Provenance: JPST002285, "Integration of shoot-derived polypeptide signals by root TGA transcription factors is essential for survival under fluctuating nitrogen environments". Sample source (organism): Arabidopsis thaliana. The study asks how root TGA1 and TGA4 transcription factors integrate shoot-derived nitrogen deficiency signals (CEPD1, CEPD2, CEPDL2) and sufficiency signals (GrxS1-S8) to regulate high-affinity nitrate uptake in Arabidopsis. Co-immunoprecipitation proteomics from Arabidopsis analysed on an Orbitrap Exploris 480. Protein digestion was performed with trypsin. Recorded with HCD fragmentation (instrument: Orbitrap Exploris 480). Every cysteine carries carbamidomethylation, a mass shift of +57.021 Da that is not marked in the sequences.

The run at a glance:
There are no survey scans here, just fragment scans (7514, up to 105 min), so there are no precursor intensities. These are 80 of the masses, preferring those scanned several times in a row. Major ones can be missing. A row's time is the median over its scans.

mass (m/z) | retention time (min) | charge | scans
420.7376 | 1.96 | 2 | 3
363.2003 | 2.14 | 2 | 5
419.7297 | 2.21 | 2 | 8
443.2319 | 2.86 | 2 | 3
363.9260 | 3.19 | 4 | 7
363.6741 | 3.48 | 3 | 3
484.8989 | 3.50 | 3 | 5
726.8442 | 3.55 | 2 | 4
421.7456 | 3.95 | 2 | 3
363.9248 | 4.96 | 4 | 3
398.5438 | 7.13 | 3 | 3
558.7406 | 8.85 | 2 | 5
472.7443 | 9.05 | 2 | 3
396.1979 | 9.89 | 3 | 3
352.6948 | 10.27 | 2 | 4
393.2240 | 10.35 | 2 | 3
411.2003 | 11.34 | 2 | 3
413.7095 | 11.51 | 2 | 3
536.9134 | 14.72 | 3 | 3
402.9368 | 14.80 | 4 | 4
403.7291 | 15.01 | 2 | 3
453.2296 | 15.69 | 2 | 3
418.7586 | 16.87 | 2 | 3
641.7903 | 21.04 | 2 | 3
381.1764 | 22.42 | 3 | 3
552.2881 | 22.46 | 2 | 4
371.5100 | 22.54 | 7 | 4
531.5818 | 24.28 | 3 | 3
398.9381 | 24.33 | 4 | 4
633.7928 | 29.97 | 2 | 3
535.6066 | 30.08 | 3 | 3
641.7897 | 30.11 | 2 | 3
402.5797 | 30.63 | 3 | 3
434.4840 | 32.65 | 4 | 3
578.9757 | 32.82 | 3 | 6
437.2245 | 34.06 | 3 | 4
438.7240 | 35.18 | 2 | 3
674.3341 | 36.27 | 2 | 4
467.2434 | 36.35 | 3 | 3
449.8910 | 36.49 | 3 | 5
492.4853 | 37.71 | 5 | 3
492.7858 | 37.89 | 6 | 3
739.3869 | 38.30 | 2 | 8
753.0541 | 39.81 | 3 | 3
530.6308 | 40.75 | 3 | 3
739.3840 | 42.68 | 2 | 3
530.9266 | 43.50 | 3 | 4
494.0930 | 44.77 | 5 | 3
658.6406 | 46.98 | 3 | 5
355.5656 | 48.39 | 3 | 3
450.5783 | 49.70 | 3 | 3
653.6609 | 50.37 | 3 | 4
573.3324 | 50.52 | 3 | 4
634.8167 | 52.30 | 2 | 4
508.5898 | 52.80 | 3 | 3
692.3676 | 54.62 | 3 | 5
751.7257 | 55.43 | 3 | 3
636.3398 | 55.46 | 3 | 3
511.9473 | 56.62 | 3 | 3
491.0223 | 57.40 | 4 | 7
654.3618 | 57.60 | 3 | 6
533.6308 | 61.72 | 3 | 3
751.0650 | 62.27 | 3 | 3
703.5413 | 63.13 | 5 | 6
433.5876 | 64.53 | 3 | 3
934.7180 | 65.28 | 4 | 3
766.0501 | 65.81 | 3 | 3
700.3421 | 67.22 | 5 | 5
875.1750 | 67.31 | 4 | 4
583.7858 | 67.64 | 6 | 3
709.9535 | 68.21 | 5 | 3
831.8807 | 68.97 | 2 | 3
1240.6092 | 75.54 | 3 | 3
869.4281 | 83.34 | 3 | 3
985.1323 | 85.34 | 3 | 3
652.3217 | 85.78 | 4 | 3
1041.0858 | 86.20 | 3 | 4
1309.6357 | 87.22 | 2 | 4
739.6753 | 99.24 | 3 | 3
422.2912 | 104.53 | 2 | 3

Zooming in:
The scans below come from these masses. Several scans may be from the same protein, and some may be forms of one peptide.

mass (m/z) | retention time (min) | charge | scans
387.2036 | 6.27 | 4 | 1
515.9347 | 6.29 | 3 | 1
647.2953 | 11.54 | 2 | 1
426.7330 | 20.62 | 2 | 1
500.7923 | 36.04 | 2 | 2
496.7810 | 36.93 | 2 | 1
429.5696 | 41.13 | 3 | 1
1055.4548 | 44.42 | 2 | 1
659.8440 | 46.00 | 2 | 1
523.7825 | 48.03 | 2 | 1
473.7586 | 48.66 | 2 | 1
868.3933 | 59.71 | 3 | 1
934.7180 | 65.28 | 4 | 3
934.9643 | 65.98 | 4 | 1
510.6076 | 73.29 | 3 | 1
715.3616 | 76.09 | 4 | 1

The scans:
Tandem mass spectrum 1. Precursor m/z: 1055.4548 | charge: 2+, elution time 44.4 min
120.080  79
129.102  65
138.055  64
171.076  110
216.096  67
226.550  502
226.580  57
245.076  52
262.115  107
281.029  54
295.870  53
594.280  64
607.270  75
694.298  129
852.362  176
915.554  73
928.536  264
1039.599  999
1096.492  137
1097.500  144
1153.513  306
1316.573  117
Proposed sequence: FNTNTSEYGPFGTSGSSNDK, 90%
Source protein: Protein RESTRICTED TEV MOVEMENT 1 (RTM1, Q9SE37)
Fragment matches:
120.080 immonium F
129.102 y1-H2O
262.115 b2
607.270 y6
694.298 y7
852.362 y9
1096.492 y11
1097.500 y11 iso1
1153.513 y12
1316.573 y13

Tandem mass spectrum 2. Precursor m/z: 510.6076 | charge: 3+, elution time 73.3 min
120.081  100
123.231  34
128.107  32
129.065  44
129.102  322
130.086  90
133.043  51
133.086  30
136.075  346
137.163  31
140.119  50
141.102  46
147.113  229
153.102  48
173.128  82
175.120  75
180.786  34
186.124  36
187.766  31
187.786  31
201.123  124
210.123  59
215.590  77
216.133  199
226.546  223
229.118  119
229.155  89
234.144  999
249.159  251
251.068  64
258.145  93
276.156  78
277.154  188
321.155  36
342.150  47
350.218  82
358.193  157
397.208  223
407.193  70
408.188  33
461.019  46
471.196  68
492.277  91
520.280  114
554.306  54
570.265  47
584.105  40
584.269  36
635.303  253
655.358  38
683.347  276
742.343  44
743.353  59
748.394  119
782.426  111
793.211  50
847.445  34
Proposed sequence: VIHGFEVLDIMEK, 99%
Source protein: Peptidyl-prolyl cis-trans isomerase CYP18-1 (CYP18-1, Q9LPC7)
Fragment matches:
120.081 immonium F
129.102 y1-H2O
130.086 y1-NH3
147.113 y1
258.145 y2-H2O
276.156 y2
350.218 b3
407.193 y3
471.196 internal HGFE
520.280 y4
554.306 b5
635.303 y5
655.358 a6
683.347 b6
748.394 y6
782.426 b7
847.445 y7

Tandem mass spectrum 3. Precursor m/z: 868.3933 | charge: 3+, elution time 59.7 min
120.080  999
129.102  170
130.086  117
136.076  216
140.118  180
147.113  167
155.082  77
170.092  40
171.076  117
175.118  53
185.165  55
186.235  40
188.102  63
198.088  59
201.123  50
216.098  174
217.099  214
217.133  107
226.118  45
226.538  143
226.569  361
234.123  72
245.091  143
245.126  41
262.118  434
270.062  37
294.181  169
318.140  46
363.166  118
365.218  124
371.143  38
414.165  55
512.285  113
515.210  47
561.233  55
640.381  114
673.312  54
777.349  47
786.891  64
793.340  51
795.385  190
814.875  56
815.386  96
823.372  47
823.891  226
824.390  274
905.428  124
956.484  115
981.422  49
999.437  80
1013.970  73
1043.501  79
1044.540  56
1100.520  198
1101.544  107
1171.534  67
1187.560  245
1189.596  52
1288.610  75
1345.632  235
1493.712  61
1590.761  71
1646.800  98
Relative to scan 1, this peptide measures about 493.26 Da heavier. The peaks in common include that scan's b2. Moved by the same mass: that scan's y6 to 1100.520 (y10 here), y7 to 1187.560 (y11 here), y9 to 1345.632 (y13 here), y12 to 1646.800 (y16 here).
Proposed sequence: FNTNTSEYGPFGTSGSSNDKFAFK, 99%
Source protein: Protein RESTRICTED TEV MOVEMENT 1 (RTM1, Q9SE37)
Fragment matches:
120.080 immonium F
129.102 y1-H2O
130.086 y1-NH3
136.076 immonium Y
147.113 y1
155.082 internal GP
188.102 internal NT-CO
198.088 internal NT-H2O
216.098 internal NT
217.133 internal PF-CO
234.123 a2
245.091 b2-NH3
245.126 internal PF
262.118 b2
294.181 y2
363.166 b3
365.218 y3
512.285 y4
561.233 b5-NH3
640.381 y5
673.312 y13^2+
795.385 y15^2+
814.875 y16-H2O^2+
815.386 y16-NH3^2+
823.891 y16^2+
824.390 y16^2+ iso1
905.428 y17^2+
956.484 y8
1043.501 y9
1100.520 y10
1171.534 y22^2+
1187.560 y11
1288.610 y12
1345.632 y13
1646.800 y16

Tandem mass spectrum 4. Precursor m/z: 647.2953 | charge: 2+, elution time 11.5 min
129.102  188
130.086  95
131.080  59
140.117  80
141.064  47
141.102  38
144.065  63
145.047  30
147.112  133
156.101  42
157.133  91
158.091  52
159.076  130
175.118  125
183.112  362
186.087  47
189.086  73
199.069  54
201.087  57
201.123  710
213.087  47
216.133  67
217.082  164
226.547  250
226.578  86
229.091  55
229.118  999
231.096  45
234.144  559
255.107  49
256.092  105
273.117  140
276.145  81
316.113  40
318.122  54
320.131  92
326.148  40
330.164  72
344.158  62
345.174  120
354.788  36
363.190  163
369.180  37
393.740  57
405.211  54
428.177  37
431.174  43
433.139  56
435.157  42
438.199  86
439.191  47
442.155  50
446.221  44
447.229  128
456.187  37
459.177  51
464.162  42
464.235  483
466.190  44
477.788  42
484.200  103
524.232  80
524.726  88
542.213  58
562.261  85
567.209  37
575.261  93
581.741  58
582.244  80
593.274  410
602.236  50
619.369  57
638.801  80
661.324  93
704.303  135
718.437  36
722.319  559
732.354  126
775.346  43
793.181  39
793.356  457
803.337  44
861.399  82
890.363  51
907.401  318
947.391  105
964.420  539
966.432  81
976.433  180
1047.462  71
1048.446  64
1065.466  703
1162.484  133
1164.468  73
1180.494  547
Proposed sequence: IDTGNAEETESK, 99%
Source protein: Protein RESTRICTED TEV MOVEMENT 1 (RTM1, Q9SE37)
Fragment matches:
129.102 y1-H2O
130.086 y1-NH3
131.080 internal TG-CO
141.064 internal TG-H2O
147.112 y1
158.091 internal NA-CO
159.076 internal TG
186.087 internal NA
189.086 internal DT-CO
199.069 internal DT-H2O
201.087 internal AE
201.123 a2
213.087 internal ET-H2O
216.133 y2-H2O
217.082 internal DT
229.118 b2
231.096 internal ET
234.144 y2
255.107 internal TGN-H2O
273.117 internal TGN
330.164 b3
344.158 internal TGNA
345.174 y3-H2O
363.190 y3
369.180 b4-H2O
431.174 internal AEET
446.221 y4-H2O
464.235 y4
484.200 b5-NH3
524.232 y10-H2O^2+
524.726 y10-NH3^2+
575.261 y5-H2O
581.741 y11-H2O^2+
582.244 y11-H2O^2+ iso1
593.274 y5
704.303 y6-H2O
722.319 y6
775.346 y7-H2O
793.356 y7
907.401 y8
947.391 y9-NH3
964.420 y9
1047.462 y10-H2O
1048.446 y10-NH3
1065.466 y10
1162.484 y11-H2O
1180.494 y11

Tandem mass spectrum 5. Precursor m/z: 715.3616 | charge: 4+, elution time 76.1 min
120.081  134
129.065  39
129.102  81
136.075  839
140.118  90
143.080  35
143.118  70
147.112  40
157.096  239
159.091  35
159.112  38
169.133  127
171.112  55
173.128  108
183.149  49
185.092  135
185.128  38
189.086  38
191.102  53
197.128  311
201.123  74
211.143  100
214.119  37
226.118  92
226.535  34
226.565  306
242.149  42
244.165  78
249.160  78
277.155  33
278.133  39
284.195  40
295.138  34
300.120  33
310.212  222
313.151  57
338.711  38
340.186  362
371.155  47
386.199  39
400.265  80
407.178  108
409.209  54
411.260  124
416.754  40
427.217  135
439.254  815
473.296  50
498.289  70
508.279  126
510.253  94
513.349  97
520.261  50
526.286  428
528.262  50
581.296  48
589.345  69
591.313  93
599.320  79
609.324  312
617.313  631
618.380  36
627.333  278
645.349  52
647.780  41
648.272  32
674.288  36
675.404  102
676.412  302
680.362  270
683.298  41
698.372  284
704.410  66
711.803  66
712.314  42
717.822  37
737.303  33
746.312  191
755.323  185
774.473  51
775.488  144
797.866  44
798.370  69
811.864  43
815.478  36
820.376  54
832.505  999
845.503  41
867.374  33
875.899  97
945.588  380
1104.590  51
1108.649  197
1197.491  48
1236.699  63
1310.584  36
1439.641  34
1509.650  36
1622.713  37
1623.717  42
Proposed sequence: SPQFGGFHGTYDASGLQYIGVYLRPK, 99%
Source protein: Protein RESTRICTED TEV MOVEMENT 1 (RTM1, Q9SE37)
Fragment matches:
120.081 immonium F
129.102 y1-H2O
136.075 immonium Y
147.112 y1
157.096 a2
185.092 b2
244.165 y2
295.138 b3-H2O
313.151 b3
338.711 y5^2+
400.265 y3
416.754 y7^2+
473.296 y8^2+
513.349 y4
647.780 b12^2+
674.288 b13-H2O^2+
675.404 y11^2+
676.412 y5
683.298 b13^2+
746.312 b15-H2O^2+
755.323 b15^2+
775.488 y6
811.864 b16^2+
815.478 y7-NH3
832.505 y7
867.374 b17-NH3^2+
875.899 b17^2+
945.588 y8
1108.649 y9
1236.699 y10
1509.650 b15
1622.713 b16
1623.717 b16 iso1

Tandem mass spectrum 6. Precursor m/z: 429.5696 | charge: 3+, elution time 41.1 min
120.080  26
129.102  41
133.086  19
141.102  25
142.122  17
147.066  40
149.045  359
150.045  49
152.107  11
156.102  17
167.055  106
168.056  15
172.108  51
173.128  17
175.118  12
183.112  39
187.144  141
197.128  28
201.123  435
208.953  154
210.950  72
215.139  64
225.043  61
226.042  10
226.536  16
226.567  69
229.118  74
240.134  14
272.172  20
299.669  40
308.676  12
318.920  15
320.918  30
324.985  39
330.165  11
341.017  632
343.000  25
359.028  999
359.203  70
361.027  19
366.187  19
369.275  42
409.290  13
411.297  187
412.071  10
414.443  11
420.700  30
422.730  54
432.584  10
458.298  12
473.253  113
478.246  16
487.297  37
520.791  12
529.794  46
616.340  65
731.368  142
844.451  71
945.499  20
Proposed sequence: DLLTLDEKSPR, 99%
Source protein: Small ribosomal subunit protein uS4z (RPS9B, Q9LXG1)
Fragment matches:
175.118 y1
201.123 a2
229.118 b2
272.172 y2
299.669 y5-H2O^2+
308.676 y5^2+
330.165 internal TLD
359.203 y3
366.187 y6^2+
422.730 y7^2+
473.253 y8^2+
487.297 y4
520.791 y9-H2O^2+
529.794 y9^2+
616.340 y5
731.368 y6
844.451 y7
945.499 y8

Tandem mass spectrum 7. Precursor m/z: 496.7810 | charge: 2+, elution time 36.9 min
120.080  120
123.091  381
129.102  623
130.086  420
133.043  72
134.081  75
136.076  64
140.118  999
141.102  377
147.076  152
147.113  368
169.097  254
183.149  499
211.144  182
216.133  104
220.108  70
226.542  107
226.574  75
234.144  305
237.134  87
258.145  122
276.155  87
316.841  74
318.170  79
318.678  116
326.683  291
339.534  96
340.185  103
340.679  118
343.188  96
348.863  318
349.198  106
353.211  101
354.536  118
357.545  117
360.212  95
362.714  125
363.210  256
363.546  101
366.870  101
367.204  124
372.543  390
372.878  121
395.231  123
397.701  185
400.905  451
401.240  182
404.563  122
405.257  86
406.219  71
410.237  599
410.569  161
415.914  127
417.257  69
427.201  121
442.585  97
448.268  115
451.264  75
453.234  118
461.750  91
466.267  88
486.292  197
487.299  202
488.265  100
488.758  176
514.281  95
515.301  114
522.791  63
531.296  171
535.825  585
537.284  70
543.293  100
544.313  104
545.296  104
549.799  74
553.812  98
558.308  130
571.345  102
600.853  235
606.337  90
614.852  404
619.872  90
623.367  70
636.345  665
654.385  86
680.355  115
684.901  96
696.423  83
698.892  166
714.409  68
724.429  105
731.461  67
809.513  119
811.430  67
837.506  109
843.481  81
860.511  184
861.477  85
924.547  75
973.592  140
Proposed sequence: VTIHANPLAG, 90%
Source protein: Peptidyl-prolyl cis-trans isomerase CYP18-1 (CYP18-1, Q9LPC7)
Fragment matches:
147.076 y2
318.678 b6^2+
340.185 y7^2+
367.204 b7^2+
451.264 b4
488.265 precursor-NH3^2+
636.345 b6

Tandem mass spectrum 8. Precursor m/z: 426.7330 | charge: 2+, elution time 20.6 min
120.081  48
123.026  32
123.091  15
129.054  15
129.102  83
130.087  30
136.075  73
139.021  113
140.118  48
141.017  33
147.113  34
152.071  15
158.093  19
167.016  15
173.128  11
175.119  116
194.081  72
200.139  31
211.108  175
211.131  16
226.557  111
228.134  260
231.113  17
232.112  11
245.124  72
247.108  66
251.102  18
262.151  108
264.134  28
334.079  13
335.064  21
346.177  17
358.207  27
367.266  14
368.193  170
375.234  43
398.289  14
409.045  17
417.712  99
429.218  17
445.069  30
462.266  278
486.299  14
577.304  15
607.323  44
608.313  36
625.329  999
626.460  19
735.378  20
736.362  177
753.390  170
Proposed sequence: VQYSLSR, 99%
Source protein: Small ribosomal subunit protein uS4z (RPS9B, Q9LXG1)
Fragment matches:
136.075 immonium Y
158.093 y1-NH3
175.119 y1
200.139 a2
211.108 b2-NH3
228.134 b2
245.124 y2-NH3
251.102 internal YS
262.151 y2
358.207 y3-NH3
368.193 y6-H2O^2+
375.234 y3
462.266 y4
607.323 y5-H2O
625.329 y5
735.378 y6-H2O
736.362 y6-NH3
753.390 y6

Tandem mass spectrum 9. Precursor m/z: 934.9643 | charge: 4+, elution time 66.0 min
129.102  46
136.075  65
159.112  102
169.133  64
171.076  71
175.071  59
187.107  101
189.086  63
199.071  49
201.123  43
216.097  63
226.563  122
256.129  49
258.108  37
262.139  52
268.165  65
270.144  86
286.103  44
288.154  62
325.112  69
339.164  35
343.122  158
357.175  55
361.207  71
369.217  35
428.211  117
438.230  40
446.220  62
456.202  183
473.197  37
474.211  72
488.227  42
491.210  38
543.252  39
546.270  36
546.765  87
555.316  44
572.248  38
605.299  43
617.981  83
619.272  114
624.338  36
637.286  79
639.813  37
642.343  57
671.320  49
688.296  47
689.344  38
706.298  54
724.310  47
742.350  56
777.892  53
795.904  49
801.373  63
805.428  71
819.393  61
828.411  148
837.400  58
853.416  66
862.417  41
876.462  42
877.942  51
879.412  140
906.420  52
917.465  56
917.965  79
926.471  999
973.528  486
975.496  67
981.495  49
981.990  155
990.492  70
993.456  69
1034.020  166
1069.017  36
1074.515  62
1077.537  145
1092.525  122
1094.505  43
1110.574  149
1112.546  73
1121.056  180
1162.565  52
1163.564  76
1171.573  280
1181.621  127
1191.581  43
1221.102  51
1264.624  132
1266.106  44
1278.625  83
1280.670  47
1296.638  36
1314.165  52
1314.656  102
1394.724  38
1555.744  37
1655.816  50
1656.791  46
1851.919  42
Proposed sequence: Q(deam)SSGLYSLSSVVSVTSSSQPVTCNVAHPATNTKVDK, 99%
Fragment matches:
129.102 y1-H2O
136.075 immonium Y
159.112 internal SV-CO
175.071 internal SS
187.107 internal SV
189.086 a2
199.071 b2-H2O
201.123 internal SL
216.097 internal SQ
262.139 y2
270.144 internal PAT
286.103 b3-H2O
288.154 internal SLS
343.122 b4-H2O
361.207 y3
456.202 b5-H2O
474.211 b5
572.248 internal PVTCN
617.981 y17^3+
619.272 b6-H2O
637.286 b6
671.320 internal PVTCNV
706.298 b7-H2O
724.310 b7
777.892 y14^2+
805.428 y7
819.393 b8-H2O
828.411 y15^2+
837.400 b8
876.462 y8
877.942 y16^2+
906.420 b9-H2O
917.465 y17-H2O^2+
917.965 y17-NH3^2+
926.471 y17^2+
973.528 y9
981.495 y18-H2O^2+
981.990 y18-NH3^2+
990.492 y18^2+
993.456 b10-H2O
1034.020 y19^2+
1069.017 y20-NH3^2+
1077.537 y20^2+
1092.525 b11-H2O
1110.574 y10
1112.546 y21-NH3^2+
1121.056 y21^2+
1162.565 y22-H2O^2+
1171.573 y22^2+
1181.621 y11
1191.581 b12-H2O
1221.102 y23^2+
1264.624 y24^2+
1278.625 b13-H2O
1296.638 b13
1314.165 y25^2+
1314.656 y25^2+ iso1
1394.724 y13
1655.816 y15
1851.919 y17

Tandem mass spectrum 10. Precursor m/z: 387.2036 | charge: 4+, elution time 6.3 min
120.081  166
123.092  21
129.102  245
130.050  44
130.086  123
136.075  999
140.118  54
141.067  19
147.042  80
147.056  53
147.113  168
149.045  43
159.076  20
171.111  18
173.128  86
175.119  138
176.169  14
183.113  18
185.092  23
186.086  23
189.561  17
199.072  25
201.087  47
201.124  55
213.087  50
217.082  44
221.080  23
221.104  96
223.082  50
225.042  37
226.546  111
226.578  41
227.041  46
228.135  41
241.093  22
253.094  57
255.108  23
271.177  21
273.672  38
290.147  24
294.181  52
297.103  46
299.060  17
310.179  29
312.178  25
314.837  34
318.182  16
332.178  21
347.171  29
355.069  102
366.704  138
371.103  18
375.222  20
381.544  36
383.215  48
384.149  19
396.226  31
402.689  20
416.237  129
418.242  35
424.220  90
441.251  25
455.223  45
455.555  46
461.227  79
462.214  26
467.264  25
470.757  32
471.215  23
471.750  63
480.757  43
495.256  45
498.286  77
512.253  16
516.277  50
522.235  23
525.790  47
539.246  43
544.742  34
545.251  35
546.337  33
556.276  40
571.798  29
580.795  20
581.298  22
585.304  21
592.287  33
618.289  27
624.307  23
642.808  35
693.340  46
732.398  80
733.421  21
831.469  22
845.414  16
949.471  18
Proposed sequence: IGGASEAEVGEKKDR, 99%
Source protein: Chaperonin CPN60, mitochondrial (CPN60, P29197)
Fragment matches:
171.111 b2
175.119 y1
228.135 b3
273.672 y4^2+
290.147 y2
366.704 y6^2+
416.237 y7^2+
418.242 y3
471.750 y8-H2O^2+
480.757 y8^2+
516.277 y9^2+
546.337 y4
556.276 b12-NH3^2+
571.798 y10-H2O^2+
580.795 y10^2+
581.298 y10^2+ iso1
624.307 y11^2+
732.398 y6
831.469 y7

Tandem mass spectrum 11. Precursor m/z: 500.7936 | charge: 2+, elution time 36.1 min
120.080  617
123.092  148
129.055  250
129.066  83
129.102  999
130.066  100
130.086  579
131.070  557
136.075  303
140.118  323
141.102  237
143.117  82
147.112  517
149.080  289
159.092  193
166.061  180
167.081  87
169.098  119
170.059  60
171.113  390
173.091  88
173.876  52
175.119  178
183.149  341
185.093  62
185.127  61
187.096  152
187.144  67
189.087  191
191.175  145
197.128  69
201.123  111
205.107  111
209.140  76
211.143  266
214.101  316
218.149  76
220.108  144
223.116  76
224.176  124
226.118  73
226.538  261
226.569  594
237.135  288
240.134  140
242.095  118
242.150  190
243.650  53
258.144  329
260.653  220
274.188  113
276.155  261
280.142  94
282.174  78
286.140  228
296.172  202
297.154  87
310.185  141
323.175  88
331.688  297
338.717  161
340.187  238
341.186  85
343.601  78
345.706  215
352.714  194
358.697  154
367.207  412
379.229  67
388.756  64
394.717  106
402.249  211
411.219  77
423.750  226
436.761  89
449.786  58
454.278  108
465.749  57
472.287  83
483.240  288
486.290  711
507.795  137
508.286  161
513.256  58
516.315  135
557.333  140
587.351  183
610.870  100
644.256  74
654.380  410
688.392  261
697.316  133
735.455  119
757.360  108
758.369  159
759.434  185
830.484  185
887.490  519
Proposed sequence: IGAATALEVR, 90%
Source protein: Glycosyl hydrolase family protein (BGLC1, A0A1P8BG25)
Fragment matches:
143.117 a2
171.113 b2
175.119 y1
242.150 b3
274.188 y2
516.315 y4
587.351 y5
688.392 y6
759.434 y7
887.490 y9

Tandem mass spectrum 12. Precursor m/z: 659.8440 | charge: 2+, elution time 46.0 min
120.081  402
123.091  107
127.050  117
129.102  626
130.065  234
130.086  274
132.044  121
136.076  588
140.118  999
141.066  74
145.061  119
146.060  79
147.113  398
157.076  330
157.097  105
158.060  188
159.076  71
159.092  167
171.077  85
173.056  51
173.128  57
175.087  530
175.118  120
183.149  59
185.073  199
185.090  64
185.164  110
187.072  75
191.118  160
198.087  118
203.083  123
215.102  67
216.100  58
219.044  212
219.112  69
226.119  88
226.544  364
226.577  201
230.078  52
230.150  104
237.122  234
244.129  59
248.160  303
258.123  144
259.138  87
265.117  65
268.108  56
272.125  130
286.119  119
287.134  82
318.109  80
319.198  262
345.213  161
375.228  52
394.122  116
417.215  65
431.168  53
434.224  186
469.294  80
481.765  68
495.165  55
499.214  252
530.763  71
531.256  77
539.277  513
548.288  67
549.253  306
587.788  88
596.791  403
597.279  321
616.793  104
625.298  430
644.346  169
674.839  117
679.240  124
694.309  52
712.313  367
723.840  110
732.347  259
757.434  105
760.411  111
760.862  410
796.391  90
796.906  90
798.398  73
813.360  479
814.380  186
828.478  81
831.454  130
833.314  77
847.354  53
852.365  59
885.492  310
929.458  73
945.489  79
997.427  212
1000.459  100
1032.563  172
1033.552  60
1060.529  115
Proposed sequence: ASGAFGALNINQR, 90%
Source protein: Sks15 (AXX17_At4g42330, A0A178UTS2)
Fragment matches:
120.081 immonium F
141.066 b2-H2O
159.076 b2
175.118 y1
198.087 b3-H2O
216.100 b3
259.138 a4
287.134 b4
417.215 y3
644.346 y5
757.434 y6
828.478 y7
885.492 y8
1032.563 y9

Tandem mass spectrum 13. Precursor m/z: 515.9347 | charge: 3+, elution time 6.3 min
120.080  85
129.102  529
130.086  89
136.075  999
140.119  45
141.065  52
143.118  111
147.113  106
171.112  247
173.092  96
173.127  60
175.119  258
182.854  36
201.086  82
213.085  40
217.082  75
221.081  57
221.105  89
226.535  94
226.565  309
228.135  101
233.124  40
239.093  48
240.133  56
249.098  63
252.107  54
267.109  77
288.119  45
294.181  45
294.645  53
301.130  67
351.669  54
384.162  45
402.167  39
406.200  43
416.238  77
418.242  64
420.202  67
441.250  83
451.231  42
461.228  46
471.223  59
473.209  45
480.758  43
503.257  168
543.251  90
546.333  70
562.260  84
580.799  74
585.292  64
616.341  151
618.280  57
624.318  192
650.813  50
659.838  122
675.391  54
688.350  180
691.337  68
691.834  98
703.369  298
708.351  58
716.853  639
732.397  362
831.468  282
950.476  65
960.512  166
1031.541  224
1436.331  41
Same neutral mass as scan 10, at another charge and at about the same time. The peaks in common include that scan's y3, y4, y6, y7, y7^2+, y8^2+, y10^2+ and y11^2+.
Proposed sequence: IGGASEAEVGEKKDR, 99%
Source protein: Chaperonin CPN60, mitochondrial (CPN60, P29197)
Fragment matches:
143.118 a2
171.112 b2
175.119 y1
228.135 b3
288.119 internal ASE
416.238 y7^2+
418.242 y3
480.758 y8^2+
546.333 y4
580.799 y10^2+
624.318 y11^2+
659.838 y12^2+
675.391 y5
688.350 y13^2+
708.351 y14-NH3^2+
716.853 y14^2+
732.397 y6
831.468 y7
960.512 y8
1031.541 y9

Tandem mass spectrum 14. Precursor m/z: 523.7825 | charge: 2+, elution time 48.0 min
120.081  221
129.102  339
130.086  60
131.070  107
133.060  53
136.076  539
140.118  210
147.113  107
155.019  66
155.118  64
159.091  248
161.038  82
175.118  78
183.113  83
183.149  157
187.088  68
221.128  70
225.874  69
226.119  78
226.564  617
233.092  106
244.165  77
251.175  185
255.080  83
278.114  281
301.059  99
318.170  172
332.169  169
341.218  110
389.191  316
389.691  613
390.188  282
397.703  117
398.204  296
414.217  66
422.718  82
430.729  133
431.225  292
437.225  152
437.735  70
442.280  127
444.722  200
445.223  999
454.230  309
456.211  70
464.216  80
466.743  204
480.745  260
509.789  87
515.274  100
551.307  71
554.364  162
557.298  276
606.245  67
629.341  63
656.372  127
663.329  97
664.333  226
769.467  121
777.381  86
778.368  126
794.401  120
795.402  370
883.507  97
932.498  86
Proposed sequence: YNLVDAVPR, 99%
Source protein: Sks15 (AXX17_At4g42330, A0A178UTS2)
Fragment matches:
136.076 immonium Y
175.118 y1
278.114 b2
442.280 y4
515.274 precursor-NH3^2+
557.298 y5
656.372 y6
769.467 y7
883.507 y8

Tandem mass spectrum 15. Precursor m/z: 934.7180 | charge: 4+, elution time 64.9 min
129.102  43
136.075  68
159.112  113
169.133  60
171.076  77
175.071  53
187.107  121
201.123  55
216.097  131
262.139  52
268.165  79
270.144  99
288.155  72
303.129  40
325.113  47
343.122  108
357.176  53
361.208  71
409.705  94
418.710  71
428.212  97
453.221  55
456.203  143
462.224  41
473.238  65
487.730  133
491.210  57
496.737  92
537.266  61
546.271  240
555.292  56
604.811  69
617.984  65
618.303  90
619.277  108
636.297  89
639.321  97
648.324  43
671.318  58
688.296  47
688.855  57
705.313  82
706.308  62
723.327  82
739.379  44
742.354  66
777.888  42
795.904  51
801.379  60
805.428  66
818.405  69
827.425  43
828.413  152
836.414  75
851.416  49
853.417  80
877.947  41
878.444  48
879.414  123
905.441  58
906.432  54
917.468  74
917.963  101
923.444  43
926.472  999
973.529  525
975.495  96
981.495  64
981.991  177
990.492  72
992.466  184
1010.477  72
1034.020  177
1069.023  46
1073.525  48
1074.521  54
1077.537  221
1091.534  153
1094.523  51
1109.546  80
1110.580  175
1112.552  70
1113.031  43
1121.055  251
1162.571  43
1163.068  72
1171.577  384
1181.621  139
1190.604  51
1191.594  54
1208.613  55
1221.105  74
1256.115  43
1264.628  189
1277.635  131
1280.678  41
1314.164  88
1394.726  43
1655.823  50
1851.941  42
Against scan 9, this peptide measures about 0.99 Da lighter. The peaks in common include scan 9's y18^2+, y19^2+, y20^2+, y21^2+, y22^2+, y23^2+, y24^2+ and y25^2+. Moved by the same mass: that scan's b6 to 636.297, b7 to 723.327, b8 to 836.414.
Proposed sequence: QSSGLYSLSSVVSVTSSSQPVTCNVAHPATNTKVDK, 99%
Fragment matches:
129.102 y1-H2O
136.075 immonium Y
159.112 internal SV-CO
175.071 internal SS
187.107 internal SV
201.123 internal SL
216.097 b2
262.139 y2
270.144 internal PAT
288.155 internal SLS
303.129 b3
343.122 b4-NH3
361.208 y3
456.203 b5-NH3
473.238 b5
617.984 y17^3+
619.277 b6-NH3
636.297 b6
671.318 internal PVTCNV
705.313 b7-H2O
706.308 b7-NH3
723.327 b7
777.888 y14^2+
805.428 y7
818.405 b8-H2O
828.413 y15^2+
836.414 b8
877.947 y16^2+
878.444 y16^2+ iso1
905.441 b9-H2O
906.432 b9-NH3
917.468 y17-H2O^2+
917.963 y17-NH3^2+
923.444 b9
926.472 y17^2+
973.529 y9
981.495 y18-H2O^2+
981.991 y18-NH3^2+
990.492 y18^2+
992.466 b10-H2O
1010.477 b10
1034.020 y19^2+
1069.023 y20-NH3^2+
1077.537 y20^2+
1091.534 b11-H2O
1109.546 b11
1110.580 y10
1112.552 y21-NH3^2+
1121.055 y21^2+
1162.571 y22-H2O^2+
1163.068 y22-NH3^2+
1171.577 y22^2+
1181.621 y11
1190.604 b12-H2O
1191.594 b12-NH3
1208.613 b12
1221.105 y23^2+
1256.115 y24-NH3^2+
1264.628 y24^2+
1277.635 b13-H2O
1280.678 y12
1314.164 y25^2+
1394.726 b14
1655.823 y15
1851.941 y17

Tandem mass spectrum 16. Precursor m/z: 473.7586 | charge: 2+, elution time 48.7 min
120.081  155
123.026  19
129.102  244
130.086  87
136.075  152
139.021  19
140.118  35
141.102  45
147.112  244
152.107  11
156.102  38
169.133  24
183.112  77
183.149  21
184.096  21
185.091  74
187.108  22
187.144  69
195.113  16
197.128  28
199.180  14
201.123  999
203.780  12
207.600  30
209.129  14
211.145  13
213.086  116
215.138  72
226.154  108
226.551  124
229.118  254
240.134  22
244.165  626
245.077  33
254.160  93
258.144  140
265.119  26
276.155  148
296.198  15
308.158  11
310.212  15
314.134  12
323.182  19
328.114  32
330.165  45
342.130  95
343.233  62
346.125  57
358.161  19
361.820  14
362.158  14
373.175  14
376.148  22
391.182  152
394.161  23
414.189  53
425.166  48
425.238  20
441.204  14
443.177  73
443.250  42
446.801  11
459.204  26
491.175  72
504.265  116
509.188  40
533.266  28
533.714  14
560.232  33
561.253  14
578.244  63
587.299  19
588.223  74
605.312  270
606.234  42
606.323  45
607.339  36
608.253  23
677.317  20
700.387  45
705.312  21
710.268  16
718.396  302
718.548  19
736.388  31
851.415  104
Compared with scan 6, this peptide measures about 340.18 Da lighter. Recurring here: scan 6's b2. Moved by the same mass: that scan's y4 to 147.112 (y1 here), y5 to 276.155 (y2 here), y6 to 391.182 (y3 here), y7 to 504.265 (y4 here), y8 to 605.312 (y5 here).
Proposed sequence: DLLTLDEK, 99%
Source protein: Small ribosomal subunit protein uS4z (RPS9B, Q9LXG1)
Fragment matches:
129.102 y1-H2O
130.086 y1-NH3
147.112 y1
187.144 internal LT-CO
197.128 internal LT-H2O
201.123 a2
215.138 internal LT
229.118 b2
245.077 internal DE
258.144 y2-H2O
276.155 y2
330.165 internal TLD
358.161 internal LDE
373.175 y3-H2O
391.182 y3
425.238 b4-H2O
443.250 b4
459.204 internal TLDE
504.265 y4
587.299 y5-H2O
605.312 y5
700.387 y6-H2O
718.396 y6

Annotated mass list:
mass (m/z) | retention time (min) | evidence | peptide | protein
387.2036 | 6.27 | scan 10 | IGGASEAEVGEKKDR | CPN60
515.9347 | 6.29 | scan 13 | IGGASEAEVGEKKDR | CPN60
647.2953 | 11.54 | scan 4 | IDTGNAEETESK | RTM1
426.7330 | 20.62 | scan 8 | VQYSLSR | RPS9B
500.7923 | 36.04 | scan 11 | IGAATALEVR | BGLC1
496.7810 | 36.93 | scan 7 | VTIHANPLAG | CYP18-1
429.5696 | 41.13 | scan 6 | DLLTLDEKSPR | RPS9B
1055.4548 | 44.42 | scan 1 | FNTNTSEYGPFGTSGSSNDK | RTM1
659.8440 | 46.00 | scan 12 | ASGAFGALNINQR | Sks15 (A0A178UTS2)
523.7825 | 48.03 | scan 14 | YNLVDAVPR | Sks15 (A0A178UTS2)
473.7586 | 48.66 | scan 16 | DLLTLDEK | RPS9B
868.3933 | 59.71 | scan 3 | FNTNTSEYGPFGTSGSSNDKFAFK | RTM1
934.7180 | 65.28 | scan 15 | QSSGLYSLSSVVSVTSSSQPVTCNVAHPATNTKVDK | -
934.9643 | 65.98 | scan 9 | Q(deam)SSGLYSLSSVVSVTSSSQPVTCNVAHPATNTKVDK | -
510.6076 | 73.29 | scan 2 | VIHGFEVLDIMEK | CYP18-1
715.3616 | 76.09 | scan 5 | SPQFGGFHGTYDASGLQYIGVYLRPK | RTM1

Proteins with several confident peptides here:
- Scans 1, 3, 4 and 5: 4 peptides of Protein RESTRICTED TEV MOVEMENT 1 (RTM1, Q9SE37). These scans cover residues 101-124, 128-153 and 159-170 of its 174 residues.
- Scans 2 and 7: 2 peptides of Peptidyl-prolyl cis-trans isomerase CYP18-1 (CYP18-1, Q9LPC7). These scans cover residues 121-133 and 151-160 of its 160 residues.
- Scans 6, 8 and 16: 3 peptides of Small ribosomal subunit protein uS4z (RPS9B, Q9LXG1). These scans cover residues 47-53 and 60-70 of its 198 residues.
- Scans 12 and 14: 2 peptides of Sks15 (AXX17_At4g42330, A0A178UTS2). These scans cover residues 138-150 and 463-471 of its 541 residues.